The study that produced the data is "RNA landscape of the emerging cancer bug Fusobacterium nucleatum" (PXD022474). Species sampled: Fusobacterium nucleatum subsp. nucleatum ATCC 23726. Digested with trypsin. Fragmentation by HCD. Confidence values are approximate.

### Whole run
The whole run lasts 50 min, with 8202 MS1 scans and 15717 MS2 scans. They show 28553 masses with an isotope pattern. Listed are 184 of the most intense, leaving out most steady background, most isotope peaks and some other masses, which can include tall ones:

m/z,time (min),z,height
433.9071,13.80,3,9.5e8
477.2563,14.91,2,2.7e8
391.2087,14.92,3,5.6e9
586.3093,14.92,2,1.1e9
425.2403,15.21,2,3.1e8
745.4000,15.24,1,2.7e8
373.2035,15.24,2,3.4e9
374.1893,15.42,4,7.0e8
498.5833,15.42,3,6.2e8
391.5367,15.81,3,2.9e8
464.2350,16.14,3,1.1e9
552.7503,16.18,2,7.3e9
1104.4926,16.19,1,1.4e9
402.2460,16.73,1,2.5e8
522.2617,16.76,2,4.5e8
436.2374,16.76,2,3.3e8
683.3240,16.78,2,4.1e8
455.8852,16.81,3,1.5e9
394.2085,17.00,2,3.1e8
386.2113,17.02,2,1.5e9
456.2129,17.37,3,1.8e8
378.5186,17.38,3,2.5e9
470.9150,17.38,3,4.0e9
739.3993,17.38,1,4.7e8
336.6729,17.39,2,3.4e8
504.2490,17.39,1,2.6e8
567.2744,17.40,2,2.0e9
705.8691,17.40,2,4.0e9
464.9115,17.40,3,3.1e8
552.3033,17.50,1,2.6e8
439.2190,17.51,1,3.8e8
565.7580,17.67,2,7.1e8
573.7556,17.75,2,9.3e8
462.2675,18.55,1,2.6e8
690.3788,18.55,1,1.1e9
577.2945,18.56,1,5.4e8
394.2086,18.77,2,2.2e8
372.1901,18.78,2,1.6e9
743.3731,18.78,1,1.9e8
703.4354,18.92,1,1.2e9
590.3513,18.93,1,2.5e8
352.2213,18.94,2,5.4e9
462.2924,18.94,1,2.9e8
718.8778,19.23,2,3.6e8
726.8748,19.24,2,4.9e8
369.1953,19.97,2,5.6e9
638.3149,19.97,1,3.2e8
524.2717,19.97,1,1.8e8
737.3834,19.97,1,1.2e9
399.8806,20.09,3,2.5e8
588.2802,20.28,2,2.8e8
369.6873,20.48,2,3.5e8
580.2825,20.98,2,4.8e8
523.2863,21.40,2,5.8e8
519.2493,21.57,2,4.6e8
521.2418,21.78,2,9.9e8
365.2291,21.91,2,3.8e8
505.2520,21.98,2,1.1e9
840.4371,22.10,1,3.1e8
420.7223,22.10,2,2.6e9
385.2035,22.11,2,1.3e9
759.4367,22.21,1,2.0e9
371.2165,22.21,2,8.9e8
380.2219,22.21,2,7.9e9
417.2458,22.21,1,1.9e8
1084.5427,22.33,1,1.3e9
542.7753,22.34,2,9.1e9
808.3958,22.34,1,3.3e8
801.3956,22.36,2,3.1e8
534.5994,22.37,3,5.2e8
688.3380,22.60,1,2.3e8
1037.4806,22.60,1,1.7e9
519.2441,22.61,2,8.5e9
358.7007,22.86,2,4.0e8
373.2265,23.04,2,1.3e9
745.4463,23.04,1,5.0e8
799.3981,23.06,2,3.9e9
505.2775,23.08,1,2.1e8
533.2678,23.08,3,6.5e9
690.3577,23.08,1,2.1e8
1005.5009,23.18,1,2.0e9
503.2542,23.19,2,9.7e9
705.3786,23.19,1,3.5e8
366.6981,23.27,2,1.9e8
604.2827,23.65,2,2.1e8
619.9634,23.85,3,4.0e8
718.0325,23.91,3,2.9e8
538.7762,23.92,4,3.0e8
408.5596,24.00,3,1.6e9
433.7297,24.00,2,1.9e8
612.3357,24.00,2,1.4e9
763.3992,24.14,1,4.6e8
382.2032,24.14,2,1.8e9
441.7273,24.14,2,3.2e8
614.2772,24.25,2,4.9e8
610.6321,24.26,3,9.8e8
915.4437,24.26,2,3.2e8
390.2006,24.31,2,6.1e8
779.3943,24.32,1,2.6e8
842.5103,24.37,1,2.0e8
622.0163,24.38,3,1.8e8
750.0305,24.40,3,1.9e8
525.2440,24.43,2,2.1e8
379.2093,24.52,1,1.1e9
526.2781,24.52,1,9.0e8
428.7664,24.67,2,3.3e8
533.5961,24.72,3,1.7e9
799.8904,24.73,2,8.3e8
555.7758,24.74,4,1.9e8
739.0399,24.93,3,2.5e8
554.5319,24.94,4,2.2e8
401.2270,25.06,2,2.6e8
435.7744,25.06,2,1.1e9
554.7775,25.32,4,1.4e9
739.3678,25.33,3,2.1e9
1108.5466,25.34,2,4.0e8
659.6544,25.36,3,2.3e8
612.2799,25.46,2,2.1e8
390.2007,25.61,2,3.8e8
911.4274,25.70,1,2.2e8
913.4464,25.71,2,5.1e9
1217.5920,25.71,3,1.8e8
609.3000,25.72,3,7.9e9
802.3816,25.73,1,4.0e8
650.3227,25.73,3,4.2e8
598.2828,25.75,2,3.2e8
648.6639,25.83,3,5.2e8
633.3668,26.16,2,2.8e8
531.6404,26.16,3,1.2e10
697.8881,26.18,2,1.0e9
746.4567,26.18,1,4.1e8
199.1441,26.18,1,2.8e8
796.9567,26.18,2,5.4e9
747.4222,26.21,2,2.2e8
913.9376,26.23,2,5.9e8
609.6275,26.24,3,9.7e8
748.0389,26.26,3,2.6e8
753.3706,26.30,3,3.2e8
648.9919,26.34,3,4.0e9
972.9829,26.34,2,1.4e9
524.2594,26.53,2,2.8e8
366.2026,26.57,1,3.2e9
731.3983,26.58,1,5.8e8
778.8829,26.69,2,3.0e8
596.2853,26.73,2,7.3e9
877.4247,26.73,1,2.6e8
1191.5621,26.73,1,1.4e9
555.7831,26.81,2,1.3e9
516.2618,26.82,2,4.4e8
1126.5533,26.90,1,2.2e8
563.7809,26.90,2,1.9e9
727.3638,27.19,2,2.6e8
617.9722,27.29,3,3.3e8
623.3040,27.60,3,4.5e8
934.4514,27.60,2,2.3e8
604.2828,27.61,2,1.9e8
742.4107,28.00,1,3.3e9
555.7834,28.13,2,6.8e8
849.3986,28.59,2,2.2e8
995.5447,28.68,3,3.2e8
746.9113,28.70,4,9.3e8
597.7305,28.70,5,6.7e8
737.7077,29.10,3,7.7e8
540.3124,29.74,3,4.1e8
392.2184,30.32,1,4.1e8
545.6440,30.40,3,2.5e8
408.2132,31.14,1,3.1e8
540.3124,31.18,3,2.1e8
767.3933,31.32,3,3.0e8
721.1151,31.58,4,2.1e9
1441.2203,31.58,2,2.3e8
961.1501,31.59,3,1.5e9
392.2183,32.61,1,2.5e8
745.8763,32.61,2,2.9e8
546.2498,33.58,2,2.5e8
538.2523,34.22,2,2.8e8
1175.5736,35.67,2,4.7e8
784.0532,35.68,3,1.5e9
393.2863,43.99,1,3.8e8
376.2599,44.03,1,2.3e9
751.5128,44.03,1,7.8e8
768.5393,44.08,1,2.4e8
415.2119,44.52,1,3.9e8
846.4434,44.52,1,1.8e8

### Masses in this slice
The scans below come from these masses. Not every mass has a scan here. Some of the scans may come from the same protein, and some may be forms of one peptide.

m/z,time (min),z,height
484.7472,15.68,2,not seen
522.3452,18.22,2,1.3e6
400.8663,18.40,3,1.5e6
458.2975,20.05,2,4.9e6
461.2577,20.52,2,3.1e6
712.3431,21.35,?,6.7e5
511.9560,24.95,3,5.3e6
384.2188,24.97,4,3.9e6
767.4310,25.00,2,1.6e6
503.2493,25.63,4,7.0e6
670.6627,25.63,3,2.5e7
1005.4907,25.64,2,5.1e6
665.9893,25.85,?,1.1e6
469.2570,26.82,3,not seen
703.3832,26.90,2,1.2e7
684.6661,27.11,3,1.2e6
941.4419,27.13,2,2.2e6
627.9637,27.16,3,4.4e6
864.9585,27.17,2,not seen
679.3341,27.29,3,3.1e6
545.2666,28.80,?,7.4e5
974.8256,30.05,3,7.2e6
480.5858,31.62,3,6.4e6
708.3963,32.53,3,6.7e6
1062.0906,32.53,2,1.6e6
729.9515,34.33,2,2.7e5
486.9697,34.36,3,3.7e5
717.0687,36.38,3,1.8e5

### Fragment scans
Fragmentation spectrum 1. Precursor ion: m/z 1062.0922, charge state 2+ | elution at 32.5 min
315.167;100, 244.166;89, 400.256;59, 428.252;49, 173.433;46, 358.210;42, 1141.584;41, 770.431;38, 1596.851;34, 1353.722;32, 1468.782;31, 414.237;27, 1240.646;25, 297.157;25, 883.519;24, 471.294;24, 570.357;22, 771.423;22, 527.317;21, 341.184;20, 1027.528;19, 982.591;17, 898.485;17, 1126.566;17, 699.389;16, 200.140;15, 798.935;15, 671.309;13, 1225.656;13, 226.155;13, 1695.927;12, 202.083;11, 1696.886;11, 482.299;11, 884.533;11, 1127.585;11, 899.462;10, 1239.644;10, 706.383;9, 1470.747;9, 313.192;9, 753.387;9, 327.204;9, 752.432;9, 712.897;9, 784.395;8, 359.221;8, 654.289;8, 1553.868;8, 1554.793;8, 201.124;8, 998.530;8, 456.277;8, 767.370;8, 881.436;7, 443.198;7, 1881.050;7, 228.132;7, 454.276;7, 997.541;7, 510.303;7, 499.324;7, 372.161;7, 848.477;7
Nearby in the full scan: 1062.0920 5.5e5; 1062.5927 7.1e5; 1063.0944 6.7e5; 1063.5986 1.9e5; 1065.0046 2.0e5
Fragment matches:
internal-NI-CO	200.140
b(2)	201.124
internal-SN	202.083
y(2)-H2O	226.155
internal-NI	228.132
y(2)	244.166
b(3)-H2O	297.157
b(3)	315.167
internal-NIV	327.204
y(3)-NH3	341.184
y(3)	358.210
a(4)	400.256
internal-SNIV	414.237
b(4)	428.252
y(4)	471.294
a(5)	499.324
b(5)	527.317
y(5)	570.357
b(13)(2+)	712.897
b(7)-H2O	752.432
b(7)	770.431
y(14)(2+)	798.935
y(15)(2+)	848.477
b(8)	883.519
y(8)	898.485
b(9)	982.591
y(9)	1027.528
y(10)	1141.584
b(11)	1225.656
y(11)	1240.646
b(12)	1353.722
y(13)	1468.782
y(14)	1596.851
y(15)	1695.927
Interpretation: ISNIVKDLVNEQAEVLNPK (99%)
Protein: Probable cytosol aminopeptidase (pepA, Q8RHT8)

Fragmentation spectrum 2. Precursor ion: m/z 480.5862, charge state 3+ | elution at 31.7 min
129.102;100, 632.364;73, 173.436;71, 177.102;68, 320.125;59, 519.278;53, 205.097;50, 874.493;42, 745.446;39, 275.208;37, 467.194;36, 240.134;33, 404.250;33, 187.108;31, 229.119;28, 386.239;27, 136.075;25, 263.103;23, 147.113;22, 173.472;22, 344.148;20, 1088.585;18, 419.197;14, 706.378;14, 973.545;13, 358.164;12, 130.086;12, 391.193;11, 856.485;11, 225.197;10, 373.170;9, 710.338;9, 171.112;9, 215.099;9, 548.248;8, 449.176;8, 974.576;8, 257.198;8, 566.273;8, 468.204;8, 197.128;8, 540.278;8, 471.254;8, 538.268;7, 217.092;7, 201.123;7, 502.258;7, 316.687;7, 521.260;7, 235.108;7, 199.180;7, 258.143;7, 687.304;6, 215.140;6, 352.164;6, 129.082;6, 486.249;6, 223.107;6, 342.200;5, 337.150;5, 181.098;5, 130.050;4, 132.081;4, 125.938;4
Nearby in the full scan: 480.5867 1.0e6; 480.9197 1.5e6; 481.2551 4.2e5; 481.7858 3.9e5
Fragment matches:
y(1)-H2O	129.102
y(1)-NH3	130.086
y(1)	147.113
a(2)	177.102
internal-VE-CO	201.123
b(2)	205.097
internal-VE	229.119
internal-FD-CO	235.108
internal-EK-H2O	240.134
y(2)-H2O	257.198
internal-EK	258.143
internal-FD	263.103
y(2)	275.208
y(5)(2+)	316.687
internal-GFD	320.125
internal-VEI	342.200
internal-DVE	344.148
b(3)	352.164
internal-LDE	358.164
internal-DEK	373.170
y(3)-H2O	386.239
y(3)	404.250
b(4)-H2O	449.176
b(4)	467.194
y(4)-NH3	502.258
y(4)	519.278
b(5)-H2O	548.248
y(5)	632.364
y(6)	745.446
y(7)-H2O	856.485
y(7)	874.493
y(8)	973.545
y(9)	1088.585
Interpretation: FGFDVEILDEKK (99%)
Protein: Probable cytosol aminopeptidase (pepA, Q8RHT8)

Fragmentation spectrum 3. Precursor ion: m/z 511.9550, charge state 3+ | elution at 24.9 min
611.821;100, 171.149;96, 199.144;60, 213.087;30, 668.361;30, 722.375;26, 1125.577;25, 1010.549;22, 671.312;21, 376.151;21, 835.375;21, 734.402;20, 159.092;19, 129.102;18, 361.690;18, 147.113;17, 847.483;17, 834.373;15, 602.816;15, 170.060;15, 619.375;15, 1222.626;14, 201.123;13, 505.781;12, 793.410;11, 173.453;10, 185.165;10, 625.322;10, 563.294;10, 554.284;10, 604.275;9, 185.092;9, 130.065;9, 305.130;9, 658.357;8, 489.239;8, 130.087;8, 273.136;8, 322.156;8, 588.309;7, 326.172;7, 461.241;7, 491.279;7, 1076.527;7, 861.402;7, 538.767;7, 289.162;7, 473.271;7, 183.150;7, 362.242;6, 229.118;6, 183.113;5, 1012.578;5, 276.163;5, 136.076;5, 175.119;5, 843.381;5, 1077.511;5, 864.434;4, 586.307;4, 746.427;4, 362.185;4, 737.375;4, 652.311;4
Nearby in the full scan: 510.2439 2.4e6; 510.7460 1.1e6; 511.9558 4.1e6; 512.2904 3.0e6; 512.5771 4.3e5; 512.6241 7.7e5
Fragment matches:
y(1)-H2O	129.102
y(1)-NH3	130.087
Imm-Y	136.076
y(1)	147.113
a(2)	171.149
internal-PD-CO	185.092
b(2)	199.144
internal-LD-CO	201.123
internal-PD	213.087
internal-LD	229.118
internal-LPD	326.172
y(3)	362.242
internal-PDY	376.151
y(4)-H2O	473.271
y(4)	491.279
y(8)(2+)	505.781
y(9)-H2O(2+)	554.284
y(9)(2+)	563.294
y(10)-H2O(2+)	602.816
y(10)(2+)	611.821
y(5)	619.375
y(11)(2+)	668.361
y(6)	734.402
y(7)	847.483
y(8)	1010.549
y(9)	1125.577
y(10)	1222.626
Interpretation: VVLPDYLDKESKK (99%)
Protein: Probable cytosol aminopeptidase (pepA, Q8RHT8)

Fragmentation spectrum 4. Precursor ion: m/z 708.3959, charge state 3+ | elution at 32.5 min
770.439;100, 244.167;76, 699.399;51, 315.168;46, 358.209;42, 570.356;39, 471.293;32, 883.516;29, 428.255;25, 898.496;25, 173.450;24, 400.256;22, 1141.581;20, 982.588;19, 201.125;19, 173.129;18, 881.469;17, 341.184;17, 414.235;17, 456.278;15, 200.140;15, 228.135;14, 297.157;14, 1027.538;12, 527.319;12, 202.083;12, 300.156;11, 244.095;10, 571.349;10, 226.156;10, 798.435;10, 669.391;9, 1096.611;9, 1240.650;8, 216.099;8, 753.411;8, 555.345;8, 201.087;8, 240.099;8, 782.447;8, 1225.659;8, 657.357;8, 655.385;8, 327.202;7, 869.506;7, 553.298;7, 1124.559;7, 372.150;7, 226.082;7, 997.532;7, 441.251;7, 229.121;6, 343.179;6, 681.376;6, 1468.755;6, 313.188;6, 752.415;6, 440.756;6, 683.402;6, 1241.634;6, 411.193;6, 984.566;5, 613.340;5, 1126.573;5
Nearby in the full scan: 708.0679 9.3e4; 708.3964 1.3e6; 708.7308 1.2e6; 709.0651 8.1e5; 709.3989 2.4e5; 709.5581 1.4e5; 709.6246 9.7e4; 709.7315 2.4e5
Same neutral mass as scan 1, in a different charge state and at about the same time. Shared peaks include scan 1's y(3), y(4), y(5), y(8), y(9), y(10), y(11) and y(13).
Fragment matches:
a(2)	173.129
internal-NI-CO	200.140
internal-AE	201.087
b(2)	201.125
internal-SN	202.083
y(2)-H2O	226.156
internal-NI	228.135
y(2)	244.167
b(3)-H2O	297.157
internal-AEV	300.156
b(3)	315.168
internal-NIV	327.202
y(3)-NH3	341.184
y(3)	358.209
internal-NEQ	372.150
a(4)	400.256
internal-SNIV	414.235
b(4)	428.255
y(8)-H2O(2+)	440.756
internal-IVKD	456.278
y(4)	471.293
b(5)	527.319
y(5)	570.356
b(11)(2+)	613.340
y(6)	699.399
b(7)-H2O	752.415
b(7)-NH3	753.411
b(7)	770.439
y(8)-NH3	881.469
b(8)	883.516
y(8)	898.496
b(9)	982.588
y(9)	1027.538
y(10)-NH3	1124.559
y(10)	1141.581
b(11)	1225.659
y(11)	1240.650
y(13)	1468.755
Interpretation: ISNIVKDLVNEQAEVLNPK (99%)
Protein: Probable cytosol aminopeptidase (pepA, Q8RHT8)

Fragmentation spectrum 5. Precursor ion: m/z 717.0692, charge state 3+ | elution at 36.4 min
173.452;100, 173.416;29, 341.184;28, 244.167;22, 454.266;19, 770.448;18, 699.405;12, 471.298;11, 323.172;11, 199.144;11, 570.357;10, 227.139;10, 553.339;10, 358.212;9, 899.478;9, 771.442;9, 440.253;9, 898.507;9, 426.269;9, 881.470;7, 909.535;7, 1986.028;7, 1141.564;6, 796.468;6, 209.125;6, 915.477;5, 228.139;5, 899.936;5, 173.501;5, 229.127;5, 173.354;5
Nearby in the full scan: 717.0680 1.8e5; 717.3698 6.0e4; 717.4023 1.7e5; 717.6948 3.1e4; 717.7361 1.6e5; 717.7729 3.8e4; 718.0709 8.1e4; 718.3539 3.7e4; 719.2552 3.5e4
Compared with scan 1, this peptide measures about 26.02 Da heavier. The peaks in common include that scan's y(2), y(3), y(4), y(5) and y(10). Moved by the same mass: that scan's b(2) to 227.139, b(3) to 341.184, b(4) to 454.266, b(5) to 553.339, b(8) to 909.535.
Fragment matches:
a(2)	199.144
b(2)-H2O	209.125
b(2)	227.139
y(2)	244.167
b(3)-H2O	323.172
b(3)	341.184
y(3)	358.212
b(4)	454.266
y(4)	471.298
b(5)	553.339
y(5)	570.357
y(6)	699.405
y(7)	770.448
b(7)	796.468
y(8)-NH3	881.470
y(8)	898.507
b(8)	909.535
y(10)	1141.564
b(18)-NH3	1986.028
Interpretation: [Delta:H(2)C(2)]-ISNIVKDLVNEQAEVLNPK (90%)
Protein: Probable cytosol aminopeptidase (pepA, Q8RHT8)

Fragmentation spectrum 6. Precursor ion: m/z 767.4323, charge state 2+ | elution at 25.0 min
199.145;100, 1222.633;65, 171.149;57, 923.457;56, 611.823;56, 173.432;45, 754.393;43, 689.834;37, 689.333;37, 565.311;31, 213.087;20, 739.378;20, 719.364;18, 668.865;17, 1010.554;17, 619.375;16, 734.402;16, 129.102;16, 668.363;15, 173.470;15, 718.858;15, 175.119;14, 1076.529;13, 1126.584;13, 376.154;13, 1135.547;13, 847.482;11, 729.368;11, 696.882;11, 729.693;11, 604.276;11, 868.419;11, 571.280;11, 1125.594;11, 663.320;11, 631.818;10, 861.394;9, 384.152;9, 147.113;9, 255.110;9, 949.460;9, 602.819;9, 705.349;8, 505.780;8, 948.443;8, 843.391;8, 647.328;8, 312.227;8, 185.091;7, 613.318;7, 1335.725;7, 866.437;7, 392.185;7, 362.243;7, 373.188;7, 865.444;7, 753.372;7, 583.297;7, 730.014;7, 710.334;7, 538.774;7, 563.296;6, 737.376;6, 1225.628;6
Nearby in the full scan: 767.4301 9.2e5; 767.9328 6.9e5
The same neutral mass as scan 3, at another charge and at about the same time. Shared peaks include that scan's y(7), y(8), y(8)(2+), y(9), y(9)(2+), y(10), y(10)(2+) and y(11)(2+).
Fragment matches:
y(1)-H2O	129.102
y(1)	147.113
a(2)	171.149
b(2)	199.145
b(3)	312.227
y(3)	362.243
internal-PDY	376.154
internal-DYL	392.185
y(8)(2+)	505.780
y(9)(2+)	563.296
y(10)-H2O(2+)	602.819
y(10)(2+)	611.823
y(5)	619.375
y(11)(2+)	668.363
y(11)(2+)+i	668.865
y(6)	734.402
y(7)	847.482
y(8)	1010.554
y(9)	1125.594
y(10)	1222.633
y(11)	1335.725
Interpretation: VVLPDYLDKESKK (99%)
Protein: Probable cytosol aminopeptidase (pepA, Q8RHT8)

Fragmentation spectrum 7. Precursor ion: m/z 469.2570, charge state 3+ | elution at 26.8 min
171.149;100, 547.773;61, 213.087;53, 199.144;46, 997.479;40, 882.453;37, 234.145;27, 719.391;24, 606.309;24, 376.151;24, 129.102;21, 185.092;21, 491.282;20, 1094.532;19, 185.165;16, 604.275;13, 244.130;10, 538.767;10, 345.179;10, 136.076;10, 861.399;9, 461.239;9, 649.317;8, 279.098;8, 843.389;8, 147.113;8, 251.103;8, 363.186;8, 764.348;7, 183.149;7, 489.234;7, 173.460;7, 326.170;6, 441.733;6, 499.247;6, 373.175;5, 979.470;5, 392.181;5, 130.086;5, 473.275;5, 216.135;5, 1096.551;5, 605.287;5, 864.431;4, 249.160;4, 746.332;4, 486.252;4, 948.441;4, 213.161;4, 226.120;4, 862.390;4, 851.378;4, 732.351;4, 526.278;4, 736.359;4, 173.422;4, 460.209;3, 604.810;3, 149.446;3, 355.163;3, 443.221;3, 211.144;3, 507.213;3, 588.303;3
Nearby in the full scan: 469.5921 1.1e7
Compared with scan 3, this peptide measures about 128.09 Da lighter. Recurring here: that scan's b(2) and y(1). Shifted by that mass: scan 3's y(3) to 234.145 (y(2) here), y(4) to 363.186 (y(3) here), y(5) to 491.282 (y(4) here), y(6) to 606.309 (y(5) here), y(7) to 719.391 (y(6) here).
Fragment matches:
y(1)-H2O	129.102
y(1)-NH3	130.086
Imm-Y	136.076
y(1)	147.113
a(2)	171.149
internal-LP-CO	183.149
internal-PD-CO	185.092
internal-VL-CO	185.165
b(2)	199.144
internal-LP	211.144
internal-PD	213.087
internal-VL	213.161
y(2)-H2O	216.135
y(2)	234.145
internal-DK	244.130
internal-DY-CO	251.103
internal-DY	279.098
internal-LPD	326.170
y(3)-H2O	345.179
y(3)	363.186
internal-PDY	376.151
internal-DYL	392.181
y(7)(2+)	441.733
y(4)-H2O	473.275
internal-LDKE	486.252
internal-LPDY	489.234
y(4)	491.282
y(8)(2+)	499.247
y(9)-H2O(2+)	538.767
y(9)(2+)	547.773
y(5)-H2O	588.303
y(5)	606.309
y(6)	719.391
internal-PDYLDK	732.351
y(7)	882.453
y(8)-H2O	979.470
y(8)	997.479
y(9)	1094.532
Interpretation: VVLPDYLDKESK (99%)
Protein: Probable cytosol aminopeptidase (pepA, Q8RHT8)

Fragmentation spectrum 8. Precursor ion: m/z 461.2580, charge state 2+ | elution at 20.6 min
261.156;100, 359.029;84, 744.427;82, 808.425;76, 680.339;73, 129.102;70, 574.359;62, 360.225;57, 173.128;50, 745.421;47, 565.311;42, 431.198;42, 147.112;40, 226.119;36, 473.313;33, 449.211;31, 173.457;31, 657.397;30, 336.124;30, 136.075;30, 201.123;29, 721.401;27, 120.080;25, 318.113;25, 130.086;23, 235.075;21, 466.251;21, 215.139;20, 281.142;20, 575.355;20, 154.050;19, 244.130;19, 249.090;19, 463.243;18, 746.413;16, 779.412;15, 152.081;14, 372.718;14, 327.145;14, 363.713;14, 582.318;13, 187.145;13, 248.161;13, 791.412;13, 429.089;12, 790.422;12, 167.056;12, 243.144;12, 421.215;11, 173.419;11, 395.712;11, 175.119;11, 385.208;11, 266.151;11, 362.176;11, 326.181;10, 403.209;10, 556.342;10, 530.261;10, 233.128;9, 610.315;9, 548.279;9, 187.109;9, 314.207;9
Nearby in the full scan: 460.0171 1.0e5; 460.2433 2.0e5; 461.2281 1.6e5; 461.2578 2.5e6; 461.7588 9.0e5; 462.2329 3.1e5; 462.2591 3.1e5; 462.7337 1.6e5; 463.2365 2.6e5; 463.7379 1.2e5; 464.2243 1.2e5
Fragment matches:
y(1)-H2O	129.102
y(1)-NH3	130.086
y(1)	147.112
a(2)	173.128
b(2)	201.123
y(2)-H2O	243.144
y(2)-NH3	244.130
y(2)	261.156
internal-TLV	314.207
internal-SM[Oxidation]T-H2O	318.113
internal-SM[Oxidation]T	336.124
y(3)	360.225
internal-M[Oxidation]TL	362.176
b(4)-CH4SO	385.208
y(7)-H2O(2+)	395.712
a(4)	421.215
b(4)-H2O	431.198
b(4)	449.211
y(4)	473.313
y(5)-H2O	556.342
y(5)	574.359
y(6)-CH4SO	657.397
y(6)	721.401
y(7)-CH4SO	744.427
y(7)-H2O	790.422
y(7)-NH3	791.412
y(7)	808.425
Interpretation: ISM[Oxidation]TLVNK (99%)
Protein: Probable cytosol aminopeptidase (pepA, Q8RHT8)

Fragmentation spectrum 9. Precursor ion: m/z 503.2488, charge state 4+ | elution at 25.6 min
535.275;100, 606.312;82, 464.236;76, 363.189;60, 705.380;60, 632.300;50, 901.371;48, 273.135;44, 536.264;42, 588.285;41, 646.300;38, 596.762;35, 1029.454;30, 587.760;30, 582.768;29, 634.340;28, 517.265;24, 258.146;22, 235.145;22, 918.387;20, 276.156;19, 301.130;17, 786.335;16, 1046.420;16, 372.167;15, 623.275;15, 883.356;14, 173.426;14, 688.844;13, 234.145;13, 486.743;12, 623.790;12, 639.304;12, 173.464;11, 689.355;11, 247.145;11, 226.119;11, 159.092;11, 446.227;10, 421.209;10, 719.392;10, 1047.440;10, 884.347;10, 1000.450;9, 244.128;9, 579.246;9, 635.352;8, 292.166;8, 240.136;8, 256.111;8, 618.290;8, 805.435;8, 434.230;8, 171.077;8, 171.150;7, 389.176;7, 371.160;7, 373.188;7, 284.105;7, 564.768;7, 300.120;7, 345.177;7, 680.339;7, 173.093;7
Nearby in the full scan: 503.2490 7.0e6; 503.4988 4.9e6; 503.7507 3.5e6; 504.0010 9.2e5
Fragment matches:
y(3)-H2O(2+)	173.093
internal-DK	244.128
y(2)-H2O	258.146
y(2)	276.156
b(2)	292.166
y(3)-H2O	345.177
y(3)	363.189
b(3)	421.209
y(4)-H2O	446.227
y(4)	464.236
y(5)-H2O	517.265
y(5)	535.275
b(9)-H2O(2+)	587.760
b(9)(2+)	596.762
y(6)	606.312
b(5)	623.275
b(10)(2+)	646.300
y(7)	719.392
b(6)	786.335
b(7)-H2O	883.356
b(7)-NH3	884.347
b(7)	901.371
b(8)	1029.454
Interpretation: KYEDSYDKYVLAATSEK (99%)
Protein: Probable cytosol aminopeptidase (pepA, Q8RHT8)

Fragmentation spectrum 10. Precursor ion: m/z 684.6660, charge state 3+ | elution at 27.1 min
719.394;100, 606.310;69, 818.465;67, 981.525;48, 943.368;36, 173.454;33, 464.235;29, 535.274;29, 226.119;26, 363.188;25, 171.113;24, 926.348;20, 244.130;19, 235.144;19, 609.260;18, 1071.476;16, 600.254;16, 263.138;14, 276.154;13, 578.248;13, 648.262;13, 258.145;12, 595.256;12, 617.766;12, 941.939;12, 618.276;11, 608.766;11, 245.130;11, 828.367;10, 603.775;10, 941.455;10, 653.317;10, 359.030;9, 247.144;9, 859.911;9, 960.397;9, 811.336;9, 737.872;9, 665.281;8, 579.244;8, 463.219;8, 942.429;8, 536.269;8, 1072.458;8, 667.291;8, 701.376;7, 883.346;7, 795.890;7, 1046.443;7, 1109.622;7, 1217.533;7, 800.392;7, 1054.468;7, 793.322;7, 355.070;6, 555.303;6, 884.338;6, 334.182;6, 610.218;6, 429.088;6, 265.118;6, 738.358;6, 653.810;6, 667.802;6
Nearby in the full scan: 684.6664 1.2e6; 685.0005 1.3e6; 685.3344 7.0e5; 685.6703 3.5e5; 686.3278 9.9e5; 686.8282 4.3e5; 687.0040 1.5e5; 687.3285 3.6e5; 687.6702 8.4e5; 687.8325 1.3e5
Compared with scan 9, this peptide measures about 42.01 Da heavier. Shared peaks include that scan's y(2), y(3), y(4), y(5), y(6) and y(7). Moved by the same mass: scan 9's b(2) to 334.182, b(3) to 463.219, b(5) to 665.281, b(7) to 943.368, b(8) to 1071.476.
Fragment matches:
b(1)	171.113
internal-YV-CO	235.144
internal-DK	244.130
y(2)-H2O	258.145
internal-YV	263.138
y(2)	276.154
b(2)	334.182
y(3)	363.188
b(3)	463.219
y(4)	464.235
y(5)	535.274
b(4)	578.248
y(6)	606.310
b(9)-H2O(2+)	608.766
b(9)-NH3(2+)	609.260
b(9)(2+)	617.766
b(5)-NH3	648.262
b(5)	665.281
b(10)(2+)	667.291
y(7)-H2O	701.376
y(7)	719.394
y(13)(2+)	737.872
y(8)	818.465
y(15)(2+)	859.911
b(7)-NH3	926.348
y(16)(2+)	941.455
b(7)	943.368
y(9)	981.525
b(8)	1071.476
y(10)	1109.622
Interpretation: [Acetyl]-KYEDSYDKYVLAATSEK (90%)
Protein: Probable cytosol aminopeptidase (pepA, Q8RHT8)

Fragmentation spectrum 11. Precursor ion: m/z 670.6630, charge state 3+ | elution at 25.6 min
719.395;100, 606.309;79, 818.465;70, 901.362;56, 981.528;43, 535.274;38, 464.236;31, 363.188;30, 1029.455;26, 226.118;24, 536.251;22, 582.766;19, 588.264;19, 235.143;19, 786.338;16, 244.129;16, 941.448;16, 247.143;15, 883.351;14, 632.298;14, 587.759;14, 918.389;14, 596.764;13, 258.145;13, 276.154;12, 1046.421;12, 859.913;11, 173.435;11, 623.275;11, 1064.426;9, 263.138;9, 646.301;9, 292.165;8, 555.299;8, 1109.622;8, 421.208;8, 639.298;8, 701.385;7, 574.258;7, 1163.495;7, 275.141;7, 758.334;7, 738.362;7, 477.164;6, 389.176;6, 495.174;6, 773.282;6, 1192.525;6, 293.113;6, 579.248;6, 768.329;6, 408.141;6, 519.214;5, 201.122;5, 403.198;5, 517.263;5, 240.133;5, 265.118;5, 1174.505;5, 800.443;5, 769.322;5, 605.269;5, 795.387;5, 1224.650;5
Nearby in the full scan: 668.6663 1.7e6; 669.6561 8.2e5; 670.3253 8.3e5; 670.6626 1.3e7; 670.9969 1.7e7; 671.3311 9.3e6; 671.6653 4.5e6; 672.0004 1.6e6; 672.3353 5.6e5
Same neutral mass as scan 9, at another charge and at about the same time. The peaks in common include that scan's b(9)(2+), b(10)(2+), y(2), y(3), y(4), y(5), y(6) and y(7).
Fragment matches:
internal-YV-CO	235.143
internal-DK	244.129
y(2)-H2O	258.145
internal-YV	263.138
internal-YE-CO	265.118
b(2)-NH3	275.141
y(2)	276.154
b(2)	292.165
internal-YE	293.113
y(3)	363.188
b(3)-H2O	403.198
internal-YED	408.141
b(3)	421.208
y(4)	464.236
internal-YEDS	495.174
y(5)-H2O	517.263
b(4)-NH3	519.214
y(5)	535.274
b(9)-H2O(2+)	587.759
b(9)-H2O(2+)+i	588.264
b(9)(2+)	596.764
y(6)	606.309
b(5)	623.275
b(10)(2+)	646.301
y(7)-H2O	701.385
y(7)	719.395
b(12)(2+)	738.362
a(6)	758.334
b(6)-H2O	768.329
b(6)	786.338
y(14)(2+)	795.387
y(8)-H2O	800.443
y(8)	818.465
y(15)(2+)	859.913
b(7)-H2O	883.351
b(7)	901.362
y(16)(2+)	941.448
y(9)	981.528
b(8)	1029.455
y(10)	1109.622
b(9)-H2O	1174.505
b(9)	1192.525
y(11)	1224.650
Interpretation: KYEDSYDKYVLAATSEK (99%)
Protein: Probable cytosol aminopeptidase (pepA, Q8RHT8)

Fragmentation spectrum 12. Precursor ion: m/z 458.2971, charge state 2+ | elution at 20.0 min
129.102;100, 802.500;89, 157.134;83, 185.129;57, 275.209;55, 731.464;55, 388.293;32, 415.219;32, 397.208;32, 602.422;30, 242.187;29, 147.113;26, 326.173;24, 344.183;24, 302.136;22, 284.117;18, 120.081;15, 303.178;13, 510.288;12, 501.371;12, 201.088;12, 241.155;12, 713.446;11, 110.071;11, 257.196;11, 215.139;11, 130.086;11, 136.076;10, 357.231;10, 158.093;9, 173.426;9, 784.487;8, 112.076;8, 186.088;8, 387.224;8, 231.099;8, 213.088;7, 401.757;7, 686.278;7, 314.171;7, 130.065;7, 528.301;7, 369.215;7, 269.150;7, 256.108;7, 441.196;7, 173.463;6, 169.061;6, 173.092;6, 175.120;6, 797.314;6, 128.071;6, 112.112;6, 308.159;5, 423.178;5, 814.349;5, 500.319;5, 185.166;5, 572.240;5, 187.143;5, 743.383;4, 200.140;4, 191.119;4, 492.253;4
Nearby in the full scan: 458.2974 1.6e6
Fragment matches:
y(1)-H2O	129.102
y(1)-NH3	130.086
y(1)	147.113
a(2)	157.134
internal-AE-CO	173.092
b(2)	185.129
internal-TI-CO	187.143
internal-AE	201.088
internal-ET-H2O	213.088
internal-TI	215.139
internal-ET	231.099
internal-IK	242.187
y(2)-H2O	257.196
y(2)	275.209
internal-AET	302.136
b(3)	314.171
internal-ETI-H2O	326.173
internal-ETI	344.183
y(6)-H2O(2+)	357.231
a(4)	387.224
y(3)	388.293
b(4)-H2O	397.208
y(7)(2+)	401.757
b(4)	415.219
y(4)	501.371
b(5)-H2O	510.288
b(5)	528.301
y(5)	602.422
y(6)-H2O	713.446
y(6)	731.464
y(7)-H2O	784.487
y(7)	802.500
Interpretation: IAETIIKK (50%) or LAETIIKK (50%)
Mass alone cannot separate the I and L versions.
Protein: Probable cytosol aminopeptidase (pepA, Q8RHT8)

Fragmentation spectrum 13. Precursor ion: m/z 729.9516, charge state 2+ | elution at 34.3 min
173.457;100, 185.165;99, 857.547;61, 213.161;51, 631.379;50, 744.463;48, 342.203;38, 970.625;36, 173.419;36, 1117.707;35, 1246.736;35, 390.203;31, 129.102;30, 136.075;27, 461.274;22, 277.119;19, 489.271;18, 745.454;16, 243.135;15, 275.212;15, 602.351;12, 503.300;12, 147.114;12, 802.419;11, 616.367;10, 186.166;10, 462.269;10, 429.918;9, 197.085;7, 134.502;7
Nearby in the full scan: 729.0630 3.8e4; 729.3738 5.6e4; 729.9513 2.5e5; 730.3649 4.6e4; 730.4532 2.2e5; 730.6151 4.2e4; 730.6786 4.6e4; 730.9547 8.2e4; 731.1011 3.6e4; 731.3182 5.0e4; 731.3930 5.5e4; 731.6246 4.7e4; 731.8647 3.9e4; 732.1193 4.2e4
Fragment matches:
y(1)-H2O	129.102
y(1)	147.114
a(2)	185.165
a(2)+i	186.166
b(2)	213.161
internal-IE	243.135
y(2)	275.212
internal-EF	277.119
b(3)	342.203
internal-IEF	390.203
y(4)	461.274
b(4)	489.271
b(5)	602.351
y(6)	631.379
y(7)	744.463
y(8)	857.547
y(9)	970.625
y(10)	1117.707
y(11)	1246.736
Interpretation: VIEFIIIGLGEKK (99%)
Protein: Probable cytosol aminopeptidase (pepA, Q8RHT8)

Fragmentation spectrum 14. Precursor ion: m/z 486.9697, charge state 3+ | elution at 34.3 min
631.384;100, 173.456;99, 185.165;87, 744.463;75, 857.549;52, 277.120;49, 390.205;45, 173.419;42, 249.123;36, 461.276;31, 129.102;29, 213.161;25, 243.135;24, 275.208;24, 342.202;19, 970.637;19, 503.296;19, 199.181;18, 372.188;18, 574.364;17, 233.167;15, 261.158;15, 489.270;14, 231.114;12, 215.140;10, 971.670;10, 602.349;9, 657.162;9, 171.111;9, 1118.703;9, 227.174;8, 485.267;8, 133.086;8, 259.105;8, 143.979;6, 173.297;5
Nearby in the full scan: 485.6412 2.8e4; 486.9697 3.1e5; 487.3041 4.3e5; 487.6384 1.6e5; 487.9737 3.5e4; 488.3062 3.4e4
Same neutral mass as scan 13, in a different charge state and at about the same time. The peaks in common include that scan's b(4), b(5), y(2), y(4), y(6), y(7), y(8) and y(9).
Fragment matches:
y(1)-H2O	129.102
a(2)	185.165
b(2)	213.161
internal-IE-CO	215.140
internal-IE	243.135
internal-EF-CO	249.123
y(2)	275.208
internal-EF	277.120
b(3)	342.202
internal-IEF	390.205
y(4)	461.276
b(4)	489.270
y(5)	574.364
b(5)	602.349
y(6)	631.384
y(7)	744.463
y(8)	857.549
y(9)	970.637
Interpretation: VIEFIIIGLGEKK (99%)
Protein: Probable cytosol aminopeptidase (pepA, Q8RHT8)

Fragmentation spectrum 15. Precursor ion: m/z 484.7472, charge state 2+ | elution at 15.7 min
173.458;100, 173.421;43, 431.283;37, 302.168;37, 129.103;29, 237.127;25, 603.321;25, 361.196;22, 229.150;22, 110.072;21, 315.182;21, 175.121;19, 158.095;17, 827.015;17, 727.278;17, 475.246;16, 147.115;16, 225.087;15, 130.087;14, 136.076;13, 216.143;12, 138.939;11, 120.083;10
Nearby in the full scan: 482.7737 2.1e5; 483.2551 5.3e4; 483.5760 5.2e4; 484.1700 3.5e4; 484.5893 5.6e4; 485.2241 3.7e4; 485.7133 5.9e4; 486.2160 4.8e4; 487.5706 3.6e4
Fragment matches: no assignments
Interpretation: none found

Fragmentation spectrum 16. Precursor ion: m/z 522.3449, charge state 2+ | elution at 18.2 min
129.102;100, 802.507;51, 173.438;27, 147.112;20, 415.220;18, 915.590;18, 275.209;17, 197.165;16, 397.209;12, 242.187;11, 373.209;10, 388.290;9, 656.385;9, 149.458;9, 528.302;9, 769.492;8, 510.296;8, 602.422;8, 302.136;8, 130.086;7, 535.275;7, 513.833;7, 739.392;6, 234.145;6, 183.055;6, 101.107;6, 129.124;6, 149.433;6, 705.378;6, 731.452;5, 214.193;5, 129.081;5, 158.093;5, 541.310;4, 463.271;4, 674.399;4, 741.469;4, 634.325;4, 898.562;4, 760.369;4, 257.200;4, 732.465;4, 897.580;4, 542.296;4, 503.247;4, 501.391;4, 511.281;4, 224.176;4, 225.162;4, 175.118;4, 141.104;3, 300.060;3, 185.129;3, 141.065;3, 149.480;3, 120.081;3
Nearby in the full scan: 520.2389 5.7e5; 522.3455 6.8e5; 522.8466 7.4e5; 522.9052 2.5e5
Fragment matches:
a(1)	101.107
y(1)-H2O	129.102
y(1)-NH3	130.086
y(1)	147.112
a(2)	214.193
b(2)-H2O	224.176
b(2)-NH3	225.162
b(2)	242.187
y(2)-H2O	257.200
y(2)	275.209
internal-AET	302.136
y(3)	388.290
internal-IAET	415.220
p-NH3(2+)	513.833
y(5)	602.422
b(6)	656.385
y(6)	731.452
b(7)	769.492
y(7)	802.507
b(8)	897.580
y(8)-NH3	898.562
y(8)	915.590
Interpretation: KIAETIIKK (50%) or KLAETIIKK (50%)
Mass alone cannot separate the I and L versions.
Protein: Probable cytosol aminopeptidase (pepA, Q8RHT8)

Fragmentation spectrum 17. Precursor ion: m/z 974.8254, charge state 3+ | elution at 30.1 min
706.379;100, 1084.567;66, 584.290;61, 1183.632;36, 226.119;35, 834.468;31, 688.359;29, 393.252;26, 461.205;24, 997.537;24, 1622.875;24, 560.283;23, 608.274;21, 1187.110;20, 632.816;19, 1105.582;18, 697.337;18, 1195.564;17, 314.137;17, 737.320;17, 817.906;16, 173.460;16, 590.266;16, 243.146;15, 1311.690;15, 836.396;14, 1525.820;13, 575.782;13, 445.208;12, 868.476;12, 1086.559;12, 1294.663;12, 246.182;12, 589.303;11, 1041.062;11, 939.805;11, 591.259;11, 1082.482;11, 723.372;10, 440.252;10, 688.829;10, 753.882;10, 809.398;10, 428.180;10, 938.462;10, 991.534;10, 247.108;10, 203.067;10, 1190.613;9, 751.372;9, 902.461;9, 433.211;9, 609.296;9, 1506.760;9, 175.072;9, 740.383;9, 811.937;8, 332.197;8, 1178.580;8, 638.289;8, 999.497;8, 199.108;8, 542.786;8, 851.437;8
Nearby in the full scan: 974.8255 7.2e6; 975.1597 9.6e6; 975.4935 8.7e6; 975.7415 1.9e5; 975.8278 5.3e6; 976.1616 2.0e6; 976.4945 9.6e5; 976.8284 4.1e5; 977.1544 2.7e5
Fragment matches: no assignments
Interpretation: unidentified

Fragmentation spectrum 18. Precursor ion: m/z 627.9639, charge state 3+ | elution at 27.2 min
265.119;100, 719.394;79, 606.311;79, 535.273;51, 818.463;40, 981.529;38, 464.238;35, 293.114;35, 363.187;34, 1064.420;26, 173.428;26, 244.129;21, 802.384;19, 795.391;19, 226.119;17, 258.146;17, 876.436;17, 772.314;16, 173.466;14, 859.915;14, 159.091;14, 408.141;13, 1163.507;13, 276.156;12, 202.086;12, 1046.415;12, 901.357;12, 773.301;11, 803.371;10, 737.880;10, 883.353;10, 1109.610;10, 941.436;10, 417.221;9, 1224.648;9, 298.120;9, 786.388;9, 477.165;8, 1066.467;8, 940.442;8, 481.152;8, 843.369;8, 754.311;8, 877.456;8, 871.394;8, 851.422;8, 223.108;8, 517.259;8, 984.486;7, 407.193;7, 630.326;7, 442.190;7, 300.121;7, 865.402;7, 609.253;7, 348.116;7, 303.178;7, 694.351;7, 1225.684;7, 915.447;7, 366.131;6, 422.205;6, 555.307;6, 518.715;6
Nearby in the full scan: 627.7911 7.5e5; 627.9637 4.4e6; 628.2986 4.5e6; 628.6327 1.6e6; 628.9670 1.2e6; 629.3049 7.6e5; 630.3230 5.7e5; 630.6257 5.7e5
Relative to scan 9, the neutral mass is about 128.10 Da lighter. The peaks in common include scan 9's y(2), y(3), y(4), y(5), y(6) and y(7). Moved by the same mass: that scan's b(3) to 293.114 (b(2) here), b(8) to 901.357 (b(7) here).
Fragment matches:
internal-DK	244.129
y(2)-H2O	258.146
a(2)	265.119
y(2)	276.156
b(2)	293.114
y(3)	363.187
internal-DSY	366.131
internal-YDK	407.193
b(3)	408.141
y(4)	464.238
b(4)-H2O	477.165
y(5)-H2O	517.259
y(5)	535.273
y(10)(2+)	555.307
y(6)	606.311
y(12)(2+)	694.351
y(7)	719.394
y(13)(2+)	737.880
y(14)-H2O(2+)	786.388
y(14)(2+)	795.391
y(8)	818.463
y(15)(2+)	859.915
b(7)-H2O	883.353
b(7)	901.357
y(9)	981.529
b(8)-H2O	1046.415
b(8)	1064.420
y(10)	1109.610
b(9)	1163.507
y(11)	1224.648
Interpretation: YEDSYDKYVLAATSEK (99%)
Protein: Probable cytosol aminopeptidase (pepA, Q8RHT8)

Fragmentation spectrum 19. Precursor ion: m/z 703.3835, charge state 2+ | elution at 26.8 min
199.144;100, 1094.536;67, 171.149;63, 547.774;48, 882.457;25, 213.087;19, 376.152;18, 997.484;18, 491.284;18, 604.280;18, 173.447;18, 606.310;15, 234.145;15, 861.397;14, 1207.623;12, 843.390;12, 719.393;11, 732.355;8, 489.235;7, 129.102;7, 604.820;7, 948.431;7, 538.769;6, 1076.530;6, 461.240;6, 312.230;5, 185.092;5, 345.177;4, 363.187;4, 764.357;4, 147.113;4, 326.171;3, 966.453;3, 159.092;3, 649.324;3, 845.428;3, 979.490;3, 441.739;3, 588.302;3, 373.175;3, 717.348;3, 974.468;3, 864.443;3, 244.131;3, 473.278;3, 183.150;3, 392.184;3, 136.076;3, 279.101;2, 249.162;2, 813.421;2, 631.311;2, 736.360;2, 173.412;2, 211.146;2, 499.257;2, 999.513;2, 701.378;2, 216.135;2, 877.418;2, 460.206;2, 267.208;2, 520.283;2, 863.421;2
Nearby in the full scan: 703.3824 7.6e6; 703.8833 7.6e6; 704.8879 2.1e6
The same neutral mass as scan 7, at another charge and at about the same time. Recurring here: scan 7's y(4), y(5), y(6), y(7), y(7)(2+), y(8), y(9) and y(9)(2+).
Fragment matches:
y(1)-H2O	129.102
Imm-Y	136.076
y(1)	147.113
a(2)	171.149
internal-LP-CO	183.150
internal-PD-CO	185.092
b(2)	199.144
internal-LP	211.146
internal-PD	213.087
y(2)-H2O	216.135
y(2)	234.145
internal-DK	244.131
internal-DY	279.101
b(3)	312.230
internal-LPD	326.171
y(3)-H2O	345.177
y(3)	363.187
internal-DKE	373.175
internal-PDY	376.152
internal-DYL	392.184
y(7)(2+)	441.739
internal-DKES	460.206
y(4)-H2O	473.278
internal-LPDY	489.235
y(4)	491.284
y(9)-H2O(2+)	538.769
y(9)(2+)	547.774
y(5)-H2O	588.302
y(5)	606.310
y(6)-H2O	701.378
y(6)	719.393
internal-PDYLDK	732.355
y(7)-H2O	864.443
y(7)	882.457
y(8)	997.484
y(9)-H2O	1076.530
y(9)	1094.536
y(10)	1207.623
Interpretation: VVLPDYLDKESK (99%)
Protein: Probable cytosol aminopeptidase (pepA, Q8RHT8)

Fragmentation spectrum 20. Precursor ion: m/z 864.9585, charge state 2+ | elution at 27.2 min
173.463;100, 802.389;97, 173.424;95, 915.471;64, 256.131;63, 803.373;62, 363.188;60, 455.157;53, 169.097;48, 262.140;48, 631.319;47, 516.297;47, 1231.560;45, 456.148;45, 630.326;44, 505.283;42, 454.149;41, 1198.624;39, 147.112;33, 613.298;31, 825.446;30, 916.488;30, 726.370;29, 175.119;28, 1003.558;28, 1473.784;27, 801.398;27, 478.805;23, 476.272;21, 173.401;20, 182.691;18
Fragment matches:
y(1)	147.112
y(2)	262.140
y(3)	363.188
y(4)	476.272
y(6)	726.370
y(7)	825.446
b(8)	1003.558
Interpretation: KKEEFLEVSYLTDK (90%)
Protein: Probable cytosol aminopeptidase (pepA, Q8RHT8)

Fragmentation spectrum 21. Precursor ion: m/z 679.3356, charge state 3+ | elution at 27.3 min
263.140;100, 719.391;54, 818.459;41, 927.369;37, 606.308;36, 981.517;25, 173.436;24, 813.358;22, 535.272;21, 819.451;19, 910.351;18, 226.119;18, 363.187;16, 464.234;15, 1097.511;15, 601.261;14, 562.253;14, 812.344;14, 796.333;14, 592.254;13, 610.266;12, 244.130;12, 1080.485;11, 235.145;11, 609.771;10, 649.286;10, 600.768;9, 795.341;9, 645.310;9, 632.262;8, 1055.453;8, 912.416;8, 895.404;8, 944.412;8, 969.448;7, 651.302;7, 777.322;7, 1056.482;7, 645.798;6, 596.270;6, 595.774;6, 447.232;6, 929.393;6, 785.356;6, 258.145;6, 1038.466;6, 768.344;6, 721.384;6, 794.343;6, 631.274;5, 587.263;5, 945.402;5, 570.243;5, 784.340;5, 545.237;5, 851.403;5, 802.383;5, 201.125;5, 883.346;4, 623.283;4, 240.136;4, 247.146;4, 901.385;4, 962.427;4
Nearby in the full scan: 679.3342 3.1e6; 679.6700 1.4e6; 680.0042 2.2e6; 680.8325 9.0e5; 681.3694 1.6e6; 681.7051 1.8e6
Compared with scan 11, the neutral mass is about 26.02 Da heavier. The peaks in common include that scan's y(3), y(4), y(5), y(6), y(7), y(8) and y(9). Shifted by that mass, divided by the ion's charge: scan 11's b(5) to 649.286, b(6) to 812.344, b(7) to 927.369, b(8) to 1055.453, b(9)(2+) to 609.771.
Fragment matches:
internal-YV-CO	235.145
internal-DK	244.130
y(2)-H2O	258.145
internal-YV	263.140
y(3)	363.187
y(4)	464.234
y(5)	535.272
b(4)	562.253
b(9)-H2O(2+)	600.768
b(9)-NH3(2+)	601.261
y(6)	606.308
b(9)(2+)	609.771
b(5)-H2O	631.274
b(5)-NH3	632.262
b(5)	649.286
y(7)	719.391
b(6)-H2O	794.343
b(6)	812.344
y(8)	818.459
y(15)-NH3(2+)	851.403
b(7)-NH3	910.351
b(7)	927.369
y(9)	981.517
b(8)	1055.453
Interpretation: [Delta:H(2)C(2)]-KYEDSYDKYVLAATSEK (85%)
Protein: Probable cytosol aminopeptidase (pepA, Q8RHT8)

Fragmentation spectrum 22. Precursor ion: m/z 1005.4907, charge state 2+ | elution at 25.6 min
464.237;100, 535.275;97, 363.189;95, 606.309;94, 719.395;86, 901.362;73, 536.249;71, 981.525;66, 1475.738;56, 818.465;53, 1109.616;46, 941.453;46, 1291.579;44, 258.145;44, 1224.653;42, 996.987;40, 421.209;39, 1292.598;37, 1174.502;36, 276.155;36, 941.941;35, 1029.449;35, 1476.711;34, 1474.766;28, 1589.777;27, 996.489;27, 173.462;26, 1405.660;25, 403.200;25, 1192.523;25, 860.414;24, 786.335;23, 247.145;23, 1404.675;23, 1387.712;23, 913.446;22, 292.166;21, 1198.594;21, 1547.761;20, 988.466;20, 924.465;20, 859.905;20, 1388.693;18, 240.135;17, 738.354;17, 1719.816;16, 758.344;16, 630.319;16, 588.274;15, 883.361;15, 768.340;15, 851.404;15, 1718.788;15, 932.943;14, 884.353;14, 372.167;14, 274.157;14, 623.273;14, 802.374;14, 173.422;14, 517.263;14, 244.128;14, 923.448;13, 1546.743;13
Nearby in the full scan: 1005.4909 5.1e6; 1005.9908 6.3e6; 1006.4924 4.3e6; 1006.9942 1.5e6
The same neutral mass as scan 11, at another charge and at about the same time. Recurring here: that scan's y(6), y(7), y(8), y(9), y(10), y(11), y(15)(2+) and y(16)(2+).
Fragment matches:
internal-DK	244.128
y(2)-H2O	258.145
b(2)-H2O	274.157
y(2)	276.155
b(2)	292.166
y(3)	363.189
b(3)-H2O	403.200
b(3)	421.209
y(4)	464.237
y(5)-H2O	517.263
y(5)	535.275
y(6)	606.309
b(5)	623.273
y(7)	719.395
b(12)(2+)	738.354
b(6)	786.335
y(8)	818.465
y(15)-NH3(2+)	851.404
y(15)(2+)	859.905
y(15)(2+)+i	860.414
b(7)-H2O	883.361
b(7)	901.362
b(16)-H2O(2+)	923.448
y(16)-NH3(2+)	932.943
y(16)(2+)	941.453
y(9)	981.525
p-H2O(2+)	996.489
p-NH3(2+)	996.987
b(8)	1029.449
y(10)	1109.616
b(9)-H2O	1174.502
b(9)	1192.523
y(11)	1224.653
b(10)	1291.579
y(12)	1387.712
b(11)	1404.675
y(13)	1474.766
b(13)	1546.743
y(14)	1589.777
y(15)	1718.788
Interpretation: KYEDSYDKYVLAATSEK (99%)
Protein: Probable cytosol aminopeptidase (pepA, Q8RHT8)

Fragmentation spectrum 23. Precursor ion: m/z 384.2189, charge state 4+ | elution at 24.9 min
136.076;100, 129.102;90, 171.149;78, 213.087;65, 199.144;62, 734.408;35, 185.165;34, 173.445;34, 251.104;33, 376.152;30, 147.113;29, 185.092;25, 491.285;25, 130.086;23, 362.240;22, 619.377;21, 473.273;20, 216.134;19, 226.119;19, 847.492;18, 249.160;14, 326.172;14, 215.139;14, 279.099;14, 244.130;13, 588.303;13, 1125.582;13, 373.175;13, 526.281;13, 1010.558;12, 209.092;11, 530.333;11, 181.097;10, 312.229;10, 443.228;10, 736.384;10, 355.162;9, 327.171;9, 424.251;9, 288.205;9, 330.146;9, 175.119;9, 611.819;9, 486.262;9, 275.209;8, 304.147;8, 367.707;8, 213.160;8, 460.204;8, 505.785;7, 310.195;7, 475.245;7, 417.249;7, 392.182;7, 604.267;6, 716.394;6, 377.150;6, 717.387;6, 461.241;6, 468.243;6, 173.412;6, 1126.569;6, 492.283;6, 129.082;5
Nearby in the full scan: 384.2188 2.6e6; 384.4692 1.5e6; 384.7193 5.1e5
The same neutral mass as scan 3, in a different charge state and at about the same time. The peaks in common include scan 3's y(4), y(5), y(6), y(7), y(8), y(8)(2+), y(9) and y(10)(2+).
Fragment matches:
y(1)-H2O	129.102
y(1)-NH3	130.086
Imm-Y	136.076
y(1)	147.113
a(2)	171.149
internal-PD-CO	185.092
internal-VL-CO	185.165
b(2)	199.144
internal-PD	213.087
internal-VL	213.160
internal-SK	216.134
internal-DK	244.130
internal-DY-CO	251.104
y(2)	275.209
internal-DY	279.099
y(5)(2+)	310.195
b(3)	312.229
internal-LPD	326.172
internal-DKE-H2O	355.162
y(3)	362.240
y(6)(2+)	367.707
internal-DKE	373.175
internal-PDY	376.152
internal-DYL	392.182
y(7)(2+)	424.251
internal-DKES	460.204
y(4)-H2O	473.273
y(4)	491.285
y(8)(2+)	505.785
internal-PDYLD	604.267
y(10)(2+)	611.819
y(5)	619.377
y(6)-H2O	716.394
y(6)-NH3	717.387
y(6)	734.408
y(7)	847.492
y(8)	1010.558
y(9)	1125.582
Interpretation: VVLPDYLDKESKK (99%)
Protein: Probable cytosol aminopeptidase (pepA, Q8RHT8)

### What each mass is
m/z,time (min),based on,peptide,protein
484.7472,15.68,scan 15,unknown,-
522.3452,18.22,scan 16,KIAETIIKK (I or L uncertain),pepA
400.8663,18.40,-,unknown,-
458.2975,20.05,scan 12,IAETIIKK (I or L uncertain),pepA
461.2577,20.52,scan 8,ISM[Oxidation]TLVNK,pepA
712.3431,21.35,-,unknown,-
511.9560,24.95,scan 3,VVLPDYLDKESKK,pepA
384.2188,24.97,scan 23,VVLPDYLDKESKK,pepA
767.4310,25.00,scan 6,VVLPDYLDKESKK,pepA
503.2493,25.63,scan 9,KYEDSYDKYVLAATSEK,pepA
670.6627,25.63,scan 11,KYEDSYDKYVLAATSEK,pepA
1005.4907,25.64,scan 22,KYEDSYDKYVLAATSEK,pepA
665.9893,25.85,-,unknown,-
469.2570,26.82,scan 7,VVLPDYLDKESK,pepA
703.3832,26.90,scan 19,VVLPDYLDKESK,pepA
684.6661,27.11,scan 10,[Acetyl]-KYEDSYDKYVLAATSEK,pepA
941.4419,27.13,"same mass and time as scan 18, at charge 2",YEDSYDKYVLAATSEK,pepA
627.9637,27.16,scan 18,YEDSYDKYVLAATSEK,pepA
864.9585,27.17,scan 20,KKEEFLEVSYLTDK,pepA
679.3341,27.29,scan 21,[Delta:H(2)C(2)]-KYEDSYDKYVLAATSEK,pepA
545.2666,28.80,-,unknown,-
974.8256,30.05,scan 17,unknown,-
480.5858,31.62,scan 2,FGFDVEILDEKK,pepA
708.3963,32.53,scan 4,ISNIVKDLVNEQAEVLNPK,pepA
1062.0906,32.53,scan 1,ISNIVKDLVNEQAEVLNPK,pepA
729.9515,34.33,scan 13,VIEFIIIGLGEKK,pepA
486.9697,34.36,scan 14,VIEFIIIGLGEKK,pepA
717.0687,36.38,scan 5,[Delta:H(2)C(2)]-ISNIVKDLVNEQAEVLNPK,pepA

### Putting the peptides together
- Scans 1, 2, 3, 4, 5, 6, 7, 8, 9, 10, 11, 12, 13, 14, 16, 18, 19, 20, 21, 22 and 23: 11 peptides of Probable cytosol aminopeptidase (pepA, Q8RHT8). These scans cover residues 8-45, 56-63, 66-78, 133-146, 160-178 and 191-202 of its 478 residues.